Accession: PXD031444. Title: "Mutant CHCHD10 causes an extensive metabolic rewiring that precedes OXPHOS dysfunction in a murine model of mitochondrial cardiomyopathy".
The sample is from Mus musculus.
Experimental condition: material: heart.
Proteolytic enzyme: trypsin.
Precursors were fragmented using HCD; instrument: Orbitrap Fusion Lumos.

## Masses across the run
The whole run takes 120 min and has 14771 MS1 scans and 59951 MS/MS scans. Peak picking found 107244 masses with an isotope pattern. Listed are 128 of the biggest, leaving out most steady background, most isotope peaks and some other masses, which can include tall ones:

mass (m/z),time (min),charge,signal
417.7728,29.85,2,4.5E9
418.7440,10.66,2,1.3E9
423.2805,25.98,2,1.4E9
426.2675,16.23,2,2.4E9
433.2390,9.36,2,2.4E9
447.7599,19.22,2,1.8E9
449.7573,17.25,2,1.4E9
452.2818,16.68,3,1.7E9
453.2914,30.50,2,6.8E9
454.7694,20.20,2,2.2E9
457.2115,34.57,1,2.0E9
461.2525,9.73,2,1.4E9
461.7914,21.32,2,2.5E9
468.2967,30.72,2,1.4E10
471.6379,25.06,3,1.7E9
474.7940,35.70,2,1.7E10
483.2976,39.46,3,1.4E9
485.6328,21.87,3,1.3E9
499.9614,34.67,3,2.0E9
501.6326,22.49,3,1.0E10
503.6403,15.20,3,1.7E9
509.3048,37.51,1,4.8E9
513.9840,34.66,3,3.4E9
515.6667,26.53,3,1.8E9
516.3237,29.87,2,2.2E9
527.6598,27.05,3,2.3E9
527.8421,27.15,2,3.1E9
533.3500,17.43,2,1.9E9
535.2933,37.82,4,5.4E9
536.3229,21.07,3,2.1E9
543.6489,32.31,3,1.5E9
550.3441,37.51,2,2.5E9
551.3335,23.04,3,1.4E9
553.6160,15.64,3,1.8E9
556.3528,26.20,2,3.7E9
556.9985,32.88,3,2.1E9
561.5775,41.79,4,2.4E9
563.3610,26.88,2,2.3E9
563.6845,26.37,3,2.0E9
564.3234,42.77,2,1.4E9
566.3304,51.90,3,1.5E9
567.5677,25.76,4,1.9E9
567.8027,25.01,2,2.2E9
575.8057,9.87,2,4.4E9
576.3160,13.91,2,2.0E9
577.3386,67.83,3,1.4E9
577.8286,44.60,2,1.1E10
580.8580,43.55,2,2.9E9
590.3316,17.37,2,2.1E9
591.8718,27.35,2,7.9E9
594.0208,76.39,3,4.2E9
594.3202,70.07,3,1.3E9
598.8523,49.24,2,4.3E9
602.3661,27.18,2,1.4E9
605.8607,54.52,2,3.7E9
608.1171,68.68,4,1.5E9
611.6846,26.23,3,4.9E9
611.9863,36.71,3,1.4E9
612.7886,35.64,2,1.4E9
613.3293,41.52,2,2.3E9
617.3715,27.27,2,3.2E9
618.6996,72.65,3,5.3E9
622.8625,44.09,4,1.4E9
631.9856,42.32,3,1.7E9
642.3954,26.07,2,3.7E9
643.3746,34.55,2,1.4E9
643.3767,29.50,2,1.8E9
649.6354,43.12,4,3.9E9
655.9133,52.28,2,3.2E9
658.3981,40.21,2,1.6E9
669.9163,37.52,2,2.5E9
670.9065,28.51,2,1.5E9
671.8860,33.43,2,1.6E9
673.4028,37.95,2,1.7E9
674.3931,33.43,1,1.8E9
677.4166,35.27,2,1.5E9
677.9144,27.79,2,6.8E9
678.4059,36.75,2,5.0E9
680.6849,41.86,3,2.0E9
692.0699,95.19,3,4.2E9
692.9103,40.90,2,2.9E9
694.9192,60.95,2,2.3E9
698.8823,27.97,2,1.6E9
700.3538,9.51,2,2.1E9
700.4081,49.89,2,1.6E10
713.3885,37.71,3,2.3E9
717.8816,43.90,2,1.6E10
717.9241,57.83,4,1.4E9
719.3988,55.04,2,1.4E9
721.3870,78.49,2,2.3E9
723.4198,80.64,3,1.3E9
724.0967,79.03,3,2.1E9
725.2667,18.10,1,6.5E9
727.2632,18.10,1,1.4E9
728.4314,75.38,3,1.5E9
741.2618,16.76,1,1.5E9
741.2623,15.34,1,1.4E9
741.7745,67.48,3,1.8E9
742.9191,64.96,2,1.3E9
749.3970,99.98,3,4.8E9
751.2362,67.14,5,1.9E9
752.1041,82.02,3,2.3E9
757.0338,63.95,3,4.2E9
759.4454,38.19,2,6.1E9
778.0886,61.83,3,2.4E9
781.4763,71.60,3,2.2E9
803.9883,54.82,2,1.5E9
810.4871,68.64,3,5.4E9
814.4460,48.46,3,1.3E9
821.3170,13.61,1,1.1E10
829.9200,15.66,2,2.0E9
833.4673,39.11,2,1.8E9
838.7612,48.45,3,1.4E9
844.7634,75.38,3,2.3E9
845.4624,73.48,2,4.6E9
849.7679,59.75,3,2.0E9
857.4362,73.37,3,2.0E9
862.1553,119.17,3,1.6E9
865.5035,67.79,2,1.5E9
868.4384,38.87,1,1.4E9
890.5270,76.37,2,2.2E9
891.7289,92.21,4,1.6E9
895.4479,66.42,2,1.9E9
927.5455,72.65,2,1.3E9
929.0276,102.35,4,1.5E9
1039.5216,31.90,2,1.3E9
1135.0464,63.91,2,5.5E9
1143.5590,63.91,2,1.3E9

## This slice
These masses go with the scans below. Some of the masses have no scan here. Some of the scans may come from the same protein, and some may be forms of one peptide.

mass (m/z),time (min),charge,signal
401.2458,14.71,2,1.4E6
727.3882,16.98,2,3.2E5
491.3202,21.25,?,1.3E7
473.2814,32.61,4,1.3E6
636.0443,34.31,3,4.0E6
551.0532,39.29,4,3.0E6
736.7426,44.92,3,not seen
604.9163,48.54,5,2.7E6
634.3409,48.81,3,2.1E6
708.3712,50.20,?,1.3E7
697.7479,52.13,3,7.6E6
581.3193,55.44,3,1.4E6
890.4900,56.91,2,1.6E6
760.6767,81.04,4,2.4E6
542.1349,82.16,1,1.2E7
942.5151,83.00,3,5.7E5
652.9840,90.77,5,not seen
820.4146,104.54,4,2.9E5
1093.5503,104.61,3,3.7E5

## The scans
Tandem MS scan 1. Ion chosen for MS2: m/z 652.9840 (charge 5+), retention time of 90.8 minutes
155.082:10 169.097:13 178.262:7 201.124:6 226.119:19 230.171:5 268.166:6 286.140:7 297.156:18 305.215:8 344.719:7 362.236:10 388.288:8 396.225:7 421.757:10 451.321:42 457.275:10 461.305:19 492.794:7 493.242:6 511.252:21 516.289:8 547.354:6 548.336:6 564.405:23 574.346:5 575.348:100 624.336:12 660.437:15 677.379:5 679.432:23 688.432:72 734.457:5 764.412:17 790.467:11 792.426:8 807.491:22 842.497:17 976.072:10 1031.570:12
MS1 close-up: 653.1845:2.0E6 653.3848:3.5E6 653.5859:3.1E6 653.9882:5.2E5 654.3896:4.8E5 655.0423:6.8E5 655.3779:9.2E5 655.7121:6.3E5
Fragment assignments: no ion series assigned
Sequence: not identified

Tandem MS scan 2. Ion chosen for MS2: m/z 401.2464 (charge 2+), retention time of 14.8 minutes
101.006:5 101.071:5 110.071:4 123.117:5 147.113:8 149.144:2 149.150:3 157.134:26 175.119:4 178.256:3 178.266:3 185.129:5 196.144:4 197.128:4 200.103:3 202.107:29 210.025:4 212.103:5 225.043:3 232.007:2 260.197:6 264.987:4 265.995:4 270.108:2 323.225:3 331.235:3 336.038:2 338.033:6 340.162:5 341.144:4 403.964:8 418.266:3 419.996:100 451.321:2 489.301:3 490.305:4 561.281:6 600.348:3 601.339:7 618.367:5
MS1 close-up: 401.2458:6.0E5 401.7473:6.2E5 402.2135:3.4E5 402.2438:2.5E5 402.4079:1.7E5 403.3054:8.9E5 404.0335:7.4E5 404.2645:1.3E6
Fragment assignments: no ion series assigned
Sequence: none found

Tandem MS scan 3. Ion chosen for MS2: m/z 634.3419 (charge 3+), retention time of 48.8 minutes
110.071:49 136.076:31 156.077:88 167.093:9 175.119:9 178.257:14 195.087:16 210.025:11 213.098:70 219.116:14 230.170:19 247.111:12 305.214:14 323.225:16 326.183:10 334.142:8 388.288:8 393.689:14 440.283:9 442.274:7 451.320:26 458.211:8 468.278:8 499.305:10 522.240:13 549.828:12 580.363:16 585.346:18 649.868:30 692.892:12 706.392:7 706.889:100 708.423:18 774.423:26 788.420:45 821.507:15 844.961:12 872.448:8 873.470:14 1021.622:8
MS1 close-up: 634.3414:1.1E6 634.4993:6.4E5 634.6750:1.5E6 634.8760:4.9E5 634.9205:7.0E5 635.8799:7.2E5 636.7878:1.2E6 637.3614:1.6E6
Fragment assignments: 706.89 b7^2; 156.08 y1; 213.10 y2; 110.07 immonium H; 788.42 b8^2; 136.08 immonium Y; 649.87 b6^2; 585.35 b5^2; 195.09 y2-H2O; 305.21 cleaved tag; 873.47 b10^2; 549.83 b4^2; 844.96 b9^2; 326.18 y3; 499.31 b3^2
Sequence: [TMTpro]-MK[TMTpro]ETAENYLGH (confidence 0.99)
Protein: Stress-70 protein, mitochondrial (Hspa9, P38647)

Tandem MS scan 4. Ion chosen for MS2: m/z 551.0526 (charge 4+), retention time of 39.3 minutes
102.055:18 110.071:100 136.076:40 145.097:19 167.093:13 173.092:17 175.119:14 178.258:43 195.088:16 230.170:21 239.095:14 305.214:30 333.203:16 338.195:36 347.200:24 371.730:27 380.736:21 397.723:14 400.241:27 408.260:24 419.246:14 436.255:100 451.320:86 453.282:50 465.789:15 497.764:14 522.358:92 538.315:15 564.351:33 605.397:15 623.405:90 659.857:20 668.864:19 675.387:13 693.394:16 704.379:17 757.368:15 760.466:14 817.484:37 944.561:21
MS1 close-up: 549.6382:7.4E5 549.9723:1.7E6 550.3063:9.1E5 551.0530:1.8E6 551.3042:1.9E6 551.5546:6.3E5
Fragment assignments: 110.07 immonium H; 522.36 y2; 623.41 y3; 451.32 y1; 136.08 immonium Y; 817.48 y5; 338.20 b3-H2O^2; 564.35 b2; 305.21 cleaved tag; 400.24 y5-H2O^2; 371.73 y4-H2O^2; 347.20 b3^2; 380.74 y4^2; 659.86 y9-H2O^2; 668.86 y9^2; 145.10 internal TA-CO; 102.06 immonium E; 173.09 internal TA; 704.38 y10^2; 693.39 b3; 195.09 internal GH; 605.40 y3-H2O; 465.79 y6^2; 538.32 y7-H2O^2; 497.76 b6^2; 760.47 y4; 397.72 b4^2; 167.09 internal GH-CO; 675.39 b3-H2O
Sequence: MK[TMTpro]ETAENYLGHTAK[TMTpro] (confidence 0.99)
Protein: Stress-70 protein, mitochondrial (Hspa9, P38647)

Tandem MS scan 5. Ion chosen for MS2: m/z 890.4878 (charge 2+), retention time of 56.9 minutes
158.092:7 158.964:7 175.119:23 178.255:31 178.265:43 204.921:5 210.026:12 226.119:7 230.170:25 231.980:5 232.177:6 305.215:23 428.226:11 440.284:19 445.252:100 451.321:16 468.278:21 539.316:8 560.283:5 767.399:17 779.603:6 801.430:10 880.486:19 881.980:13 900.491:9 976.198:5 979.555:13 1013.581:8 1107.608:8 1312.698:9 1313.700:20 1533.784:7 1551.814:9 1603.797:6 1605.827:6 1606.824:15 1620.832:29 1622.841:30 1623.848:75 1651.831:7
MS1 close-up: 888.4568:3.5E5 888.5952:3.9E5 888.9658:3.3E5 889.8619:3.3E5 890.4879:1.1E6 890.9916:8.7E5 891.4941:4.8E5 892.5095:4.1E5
Fragment assignments: 445.25 y4; 175.12 y1; 305.22 cleaved tag; 468.28 b1; 440.28 a1; 880.49 b5; 767.40 b4; 881.98 precursor-NH3^2; 979.56 b6; 428.23 y4-NH3; 900.49 y8; 1312.70 y12; 1013.58 y9; 539.32 b2; 1107.61 b7; 158.09 y1-NH3; 560.28 y5
Sequence: [TMTpro]-YANNLVQLDNGVR (confidence 0.99)
Protein: Ubiquitin carboxyl-terminal hydrolase 13 (Usp13, Q5BKP2)

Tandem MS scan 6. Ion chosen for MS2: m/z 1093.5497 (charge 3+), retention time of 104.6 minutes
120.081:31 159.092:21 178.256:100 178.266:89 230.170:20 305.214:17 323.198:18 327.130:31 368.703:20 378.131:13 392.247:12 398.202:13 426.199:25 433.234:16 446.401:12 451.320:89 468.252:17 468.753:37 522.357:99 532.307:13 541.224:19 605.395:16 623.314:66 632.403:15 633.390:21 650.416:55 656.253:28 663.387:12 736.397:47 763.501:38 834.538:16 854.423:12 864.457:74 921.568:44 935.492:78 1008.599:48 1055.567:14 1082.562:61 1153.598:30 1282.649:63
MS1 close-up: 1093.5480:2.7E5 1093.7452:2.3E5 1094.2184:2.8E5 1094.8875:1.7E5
Fragment assignments: 522.36 y2; 451.32 y1; 935.49 b6; 864.46 b5; 623.31 b3; 1282.65 b9; 1082.56 b7; 650.42 y3; 1008.60 y7; 736.40 b4; 921.57 y6; 763.50 y4; 327.13 internal PDN; 120.08 immonium F; 1153.60 b8; 656.25 internal PDNVDD; 426.20 internal PDNV; 633.39 y3-NH3; 159.09 immonium W; 541.22 internal PDNVD; 305.21 cleaved tag; 834.54 y5; 632.40 y3-H2O; 378.13 internal DDF; 392.25 b1
Sequence: [TMTpro]-SAC[Carbamidomethyl]LQAFAEPDNVDDFWSSALQAK[TMTpro] (confidence 0.99)
Protein: Ubiquitin carboxyl-terminal hydrolase 13 (Usp13, Q5BKP2)

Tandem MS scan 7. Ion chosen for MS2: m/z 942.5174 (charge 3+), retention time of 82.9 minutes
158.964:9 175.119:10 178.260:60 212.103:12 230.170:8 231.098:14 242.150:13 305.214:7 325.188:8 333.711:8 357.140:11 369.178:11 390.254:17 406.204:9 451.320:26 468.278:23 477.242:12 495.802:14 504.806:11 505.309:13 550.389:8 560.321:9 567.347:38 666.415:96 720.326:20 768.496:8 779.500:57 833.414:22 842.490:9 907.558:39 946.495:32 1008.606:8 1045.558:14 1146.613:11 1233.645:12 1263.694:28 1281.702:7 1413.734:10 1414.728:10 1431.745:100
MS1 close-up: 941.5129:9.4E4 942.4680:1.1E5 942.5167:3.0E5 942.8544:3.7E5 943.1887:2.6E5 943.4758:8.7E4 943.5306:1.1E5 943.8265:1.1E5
Fragment assignments: 1431.75 y14; 666.42 b3; 779.50 b4; 907.56 b5; 567.35 b2; 946.50 y9; 1263.69 b9-H2O; 468.28 b1; 833.41 y8; 720.33 y7; 231.10 internal TE; 1045.56 y10; 242.15 internal LQ; 477.24 y5; 1233.65 y12; 1146.61 y11; 175.12 y1; 1414.73 y14-NH3; 1413.73 y14-H2O; 406.20 y4; 1008.61 b6; 305.21 cleaved tag; 1281.70 b9
Sequence: [TMTpro]-YVVLQTEGSIPTSTVIINEASGSR (confidence 0.99)
Protein: Ketohexokinase (Khk, E9Q1Q9)

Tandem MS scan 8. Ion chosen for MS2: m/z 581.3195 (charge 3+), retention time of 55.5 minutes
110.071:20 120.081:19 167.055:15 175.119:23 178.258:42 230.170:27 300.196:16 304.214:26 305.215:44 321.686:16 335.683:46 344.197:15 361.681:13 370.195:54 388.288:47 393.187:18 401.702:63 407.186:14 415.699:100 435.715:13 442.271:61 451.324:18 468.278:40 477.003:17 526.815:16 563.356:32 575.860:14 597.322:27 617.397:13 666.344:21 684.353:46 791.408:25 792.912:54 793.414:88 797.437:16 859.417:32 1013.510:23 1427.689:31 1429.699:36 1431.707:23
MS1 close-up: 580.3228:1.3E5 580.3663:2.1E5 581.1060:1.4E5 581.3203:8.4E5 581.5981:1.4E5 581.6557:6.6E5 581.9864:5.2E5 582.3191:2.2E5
Fragment assignments: 442.27 y4^2; 305.22 cleaved tag; 468.28 b1; 859.42 b4; 304.21 y2^2; 175.12 y1; 120.08 immonium F
Sequence: [TMTpro]-YFEDFEK[TMTpro]R (confidence 0.98)
Protein: DNA polymerase beta (Polb, Q8K409)

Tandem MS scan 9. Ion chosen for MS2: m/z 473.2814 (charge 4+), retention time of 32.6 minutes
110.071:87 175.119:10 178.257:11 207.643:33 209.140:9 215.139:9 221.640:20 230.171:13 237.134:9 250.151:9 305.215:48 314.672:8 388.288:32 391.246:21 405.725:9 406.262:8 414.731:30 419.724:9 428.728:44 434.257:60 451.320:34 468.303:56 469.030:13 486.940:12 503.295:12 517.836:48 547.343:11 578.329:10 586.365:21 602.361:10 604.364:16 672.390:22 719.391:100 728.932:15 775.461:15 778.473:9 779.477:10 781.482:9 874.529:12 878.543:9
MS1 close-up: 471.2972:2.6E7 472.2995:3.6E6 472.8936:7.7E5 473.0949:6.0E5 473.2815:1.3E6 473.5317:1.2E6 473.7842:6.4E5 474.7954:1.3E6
Fragment assignments: 719.39 b4; 110.07 immonium H; 434.26 b1; 468.30 y5^2; 305.22 cleaved tag; 517.84 y6^2; 428.73 b5^2; 451.32 y1; 672.39 y9^2; 586.37 y7^2; 391.25 y7^3; 604.36 b3; 728.93 y10^2; 469.03 precursor-NH3^4; 547.34 b2; 419.72 b5-H2O^2; 209.14 internal HV-CO; 237.13 internal HV; 406.26 a1
Sequence: [TMTpro]-ELGDHVTNLRK[TMTpro] (confidence 0.99)
Protein: Ferritin heavy chain (Fth1, P09528)

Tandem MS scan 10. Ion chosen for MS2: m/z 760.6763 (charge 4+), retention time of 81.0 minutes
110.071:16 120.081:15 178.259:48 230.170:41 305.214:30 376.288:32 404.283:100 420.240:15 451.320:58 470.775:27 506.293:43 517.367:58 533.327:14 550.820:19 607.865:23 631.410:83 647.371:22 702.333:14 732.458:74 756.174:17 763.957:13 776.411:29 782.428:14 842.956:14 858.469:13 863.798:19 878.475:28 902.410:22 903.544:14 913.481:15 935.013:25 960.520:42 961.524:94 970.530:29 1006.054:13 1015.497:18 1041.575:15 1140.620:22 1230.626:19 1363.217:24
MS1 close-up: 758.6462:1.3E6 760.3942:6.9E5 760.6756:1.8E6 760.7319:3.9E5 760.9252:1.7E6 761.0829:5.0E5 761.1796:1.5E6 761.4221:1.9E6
Fragment assignments: 404.28 b1; 961.52 y12-H2O^2; 631.41 b3; 517.37 b2; 451.32 y1; 376.29 a1; 305.21 cleaved tag; 970.53 y12^2; 878.48 y10^2; 935.01 y11^2; 607.87 y5^2; 1140.62 y16^2; 756.17 precursor-H2O^4; 1041.58 y14^2; 842.96 y9^2; 782.43 y4; 1006.05 y13^2
Sequence: [TMTpro]-VINEPTAAALAYGLDK[TMTpro]SEDK[TMTpro] with a sodium ion in place of a proton (+21.982 Da); the site is not settled (confidence 0.90)
Protein: Stress-70 protein, mitochondrial (Hspa9, P38647)

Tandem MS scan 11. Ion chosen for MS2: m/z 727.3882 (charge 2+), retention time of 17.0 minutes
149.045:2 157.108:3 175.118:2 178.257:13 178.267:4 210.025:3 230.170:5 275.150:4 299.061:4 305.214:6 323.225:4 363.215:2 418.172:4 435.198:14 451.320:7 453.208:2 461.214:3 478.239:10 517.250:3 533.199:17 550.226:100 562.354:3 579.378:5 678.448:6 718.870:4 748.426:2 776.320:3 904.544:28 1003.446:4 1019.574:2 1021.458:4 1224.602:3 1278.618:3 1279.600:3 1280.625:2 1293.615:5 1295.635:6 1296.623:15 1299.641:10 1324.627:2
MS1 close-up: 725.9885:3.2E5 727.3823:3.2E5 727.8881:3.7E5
Fragment assignments: 550.23 b4; 904.54 y5; 533.20 b4-NH3; 435.20 b3; 451.32 y1; 305.21 cleaved tag; 678.45 y3; 579.38 y2; 718.87 precursor-NH3^2; 1003.45 b8; 418.17 b3-NH3; 776.32 b6; 562.35 y2-NH3; 1019.57 y6; 1280.63 y8-NH3
Sequence: RYDDPEVQK[TMTpro] (confidence 0.99)
Protein: Stress-70 protein, mitochondrial (Hspa9, P38647)

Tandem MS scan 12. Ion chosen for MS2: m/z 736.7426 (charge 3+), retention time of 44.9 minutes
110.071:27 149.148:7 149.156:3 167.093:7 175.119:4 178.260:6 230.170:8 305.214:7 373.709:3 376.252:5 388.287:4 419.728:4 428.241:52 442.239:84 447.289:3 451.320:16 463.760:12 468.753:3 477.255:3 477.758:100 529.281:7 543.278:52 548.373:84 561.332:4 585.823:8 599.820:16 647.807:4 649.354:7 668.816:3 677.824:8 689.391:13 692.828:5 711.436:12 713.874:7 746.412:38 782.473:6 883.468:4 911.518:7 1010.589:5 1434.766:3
Fragment assignments: no ion series assigned
Sequence: no reliable match

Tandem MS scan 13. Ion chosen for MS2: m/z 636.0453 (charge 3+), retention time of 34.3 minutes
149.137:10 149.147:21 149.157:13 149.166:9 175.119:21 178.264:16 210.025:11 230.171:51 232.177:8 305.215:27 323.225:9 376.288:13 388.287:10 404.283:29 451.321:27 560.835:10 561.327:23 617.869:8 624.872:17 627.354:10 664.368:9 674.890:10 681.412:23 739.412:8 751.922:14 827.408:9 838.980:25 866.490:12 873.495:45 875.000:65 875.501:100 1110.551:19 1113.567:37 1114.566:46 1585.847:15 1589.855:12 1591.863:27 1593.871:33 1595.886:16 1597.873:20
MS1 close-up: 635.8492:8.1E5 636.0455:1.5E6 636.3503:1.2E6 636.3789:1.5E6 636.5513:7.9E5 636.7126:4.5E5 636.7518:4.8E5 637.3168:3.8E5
Fragment assignments: 404.28 b1; 451.32 y1; 305.22 cleaved tag; 681.41 y3; 751.92 y7^2; 376.29 a1; 664.37 b3
Sequence: [TMTpro]-VMEK[TMTpro]ETEK[TMTpro] (confidence 0.90)
Protein: Erlin-2 (Erlin2, Q8BFZ9) (or a close relative)

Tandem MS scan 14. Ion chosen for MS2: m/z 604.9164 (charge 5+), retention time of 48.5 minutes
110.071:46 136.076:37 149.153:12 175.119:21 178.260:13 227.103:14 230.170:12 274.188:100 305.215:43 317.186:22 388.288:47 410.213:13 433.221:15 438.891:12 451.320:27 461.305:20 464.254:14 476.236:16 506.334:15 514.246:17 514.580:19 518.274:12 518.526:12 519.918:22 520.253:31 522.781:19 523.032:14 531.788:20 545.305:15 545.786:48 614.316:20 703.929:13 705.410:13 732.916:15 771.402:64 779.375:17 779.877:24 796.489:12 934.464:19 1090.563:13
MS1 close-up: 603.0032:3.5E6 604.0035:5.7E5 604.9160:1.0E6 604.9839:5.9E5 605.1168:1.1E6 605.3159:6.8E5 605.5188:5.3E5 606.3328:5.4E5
Fragment assignments: 274.19 y2; 771.40 y7; 545.79 b6^2; 110.07 immonium H; 305.22 cleaved tag; 136.08 immonium Y; 520.25 b10^3 13C; 779.88 b10^2 13C; 317.19 b3^2; 519.92 b10^3; 175.12 y1; 614.32 b7^2; 934.46 y8; 779.38 b10^2; 545.31 y5; 227.10 internal PE; 464.25 b5^2; 1090.56 b6; 438.89 b8^3
Sequence: [TMTpro]-RGDFFYHSENPK[TMTpro]YPEVGDVR (confidence 0.99)
Protein: Transmembrane protein 43 (Tmem43, Q9DBS1)

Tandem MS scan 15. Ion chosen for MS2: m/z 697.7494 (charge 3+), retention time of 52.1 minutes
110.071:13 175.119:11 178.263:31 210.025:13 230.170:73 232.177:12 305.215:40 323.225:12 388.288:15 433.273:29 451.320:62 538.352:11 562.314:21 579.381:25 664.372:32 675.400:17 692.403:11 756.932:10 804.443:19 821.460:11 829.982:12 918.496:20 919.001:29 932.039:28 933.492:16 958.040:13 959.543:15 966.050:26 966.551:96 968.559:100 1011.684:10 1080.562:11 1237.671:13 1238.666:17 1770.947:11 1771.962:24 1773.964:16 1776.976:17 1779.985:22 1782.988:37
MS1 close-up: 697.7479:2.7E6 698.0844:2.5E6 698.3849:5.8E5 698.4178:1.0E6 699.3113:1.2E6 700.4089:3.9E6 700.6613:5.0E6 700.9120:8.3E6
Fragment assignments: 451.32 y1; 305.22 cleaved tag; 433.27 b1; 579.38 y2; 562.31 b2; 804.44 b4; 675.40 b3; 933.49 b5; 829.98 y8^2; 1080.56 b6; 821.46 y8-NH3^2; 1011.68 y3; 756.93 b7^2
Sequence: [TMTpro]-QELEEFK[TMTpro]QK[TMTpro] (confidence 0.99)
Protein: Protein PET100 homolog, mitochondrial (Pet100, P0DJE0)

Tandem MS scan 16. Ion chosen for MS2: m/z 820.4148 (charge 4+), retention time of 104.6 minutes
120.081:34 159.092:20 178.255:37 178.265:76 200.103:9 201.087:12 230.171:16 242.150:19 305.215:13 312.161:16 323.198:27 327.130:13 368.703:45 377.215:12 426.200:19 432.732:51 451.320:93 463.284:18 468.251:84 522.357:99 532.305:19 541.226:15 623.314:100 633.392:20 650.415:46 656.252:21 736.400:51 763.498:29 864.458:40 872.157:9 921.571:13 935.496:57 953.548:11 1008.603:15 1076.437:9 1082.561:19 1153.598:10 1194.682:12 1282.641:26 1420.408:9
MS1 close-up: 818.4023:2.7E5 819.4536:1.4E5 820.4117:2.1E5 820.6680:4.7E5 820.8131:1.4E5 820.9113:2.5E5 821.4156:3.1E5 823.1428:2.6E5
The same neutral mass as scan 6, at another charge and at about the same time. The peaks in common include scan 6's b8, b9, y1, y2, y3, y4, y6 and y7.
Fragment assignments: 623.31 b3; 522.36 y2; 451.32 y1; 935.50 b6; 736.40 b4; 650.42 y3; 864.46 b5; 120.08 immonium F; 763.50 y4; 1282.64 b9; 656.25 internal PDNVDD; 159.09 immonium W; 633.39 y3-NH3; 1082.56 b7; 426.20 internal PDNV; 242.15 internal LQ; 463.28 b2; 1008.60 y7; 541.23 internal PDNVD; 327.13 internal PDN; 305.22 cleaved tag; 921.57 y6; 201.09 internal AE; 1194.68 y8; 1153.60 b8; 200.10 internal QA
Sequence: [TMTpro]-SAC[Carbamidomethyl]LQAFAEPDNVDDFWSSALQAK[TMTpro] (confidence 0.99)
Protein: Ubiquitin carboxyl-terminal hydrolase 13 (Usp13, Q5BKP2)

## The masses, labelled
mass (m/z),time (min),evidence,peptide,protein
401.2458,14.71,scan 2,unknown,-
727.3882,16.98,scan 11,RYDDPEVQK[TMTpro],Hspa9
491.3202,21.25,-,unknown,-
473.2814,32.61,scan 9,[TMTpro]-ELGDHVTNLRK[TMTpro],Fth1
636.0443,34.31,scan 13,[TMTpro]-VMEK[TMTpro]ETEK[TMTpro],Erlin2 (or a close relative)
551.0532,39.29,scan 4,MK[TMTpro]ETAENYLGHTAK[TMTpro],Hspa9
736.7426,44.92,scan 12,unknown,-
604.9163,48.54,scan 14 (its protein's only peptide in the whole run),[TMTpro]-RGDFFYHSENPK[TMTpro]YPEVGDVR,Tmem43 (rests on one peptide)
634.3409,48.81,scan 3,[TMTpro]-MK[TMTpro]ETAENYLGH,Hspa9
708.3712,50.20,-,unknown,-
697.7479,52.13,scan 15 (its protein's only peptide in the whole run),[TMTpro]-QELEEFK[TMTpro]QK[TMTpro],Pet100 (rests on one peptide)
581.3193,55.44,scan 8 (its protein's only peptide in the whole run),[TMTpro]-YFEDFEK[TMTpro]R,Polb (rests on one peptide)
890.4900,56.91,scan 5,[TMTpro]-YANNLVQLDNGVR,Usp13
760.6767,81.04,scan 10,[TMTpro]-VINEPTAAALAYGLDK[TMTpro]SEDK[TMTpro] with a sodium ion in place of a proton (+21.982 Da); the site is not settled,Hspa9
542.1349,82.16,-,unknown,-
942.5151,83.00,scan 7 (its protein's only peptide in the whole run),[TMTpro]-YVVLQTEGSIPTSTVIINEASGSR,Khk (rests on one peptide)
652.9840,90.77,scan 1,unknown,-
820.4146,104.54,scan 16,[TMTpro]-SAC[Carbamidomethyl]LQAFAEPDNVDDFWSSALQAK[TMTpro],Usp13
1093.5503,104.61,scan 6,[TMTpro]-SAC[Carbamidomethyl]LQAFAEPDNVDDFWSSALQAK[TMTpro],Usp13

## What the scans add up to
- Scans 3, 4, 10 and 11: 4 peptides of Stress-70 protein, mitochondrial (Hspa9, P38647). These scans cover residues 127-135, 174-187 and 219-238 of its 679 residues.
- Scans 5, 6 and 16: 2 peptides of Ubiquitin carboxyl-terminal hydrolase 13 (Usp13, Q5BKP2). These scans cover residues 189-201 and 540-563 of its 858 residues.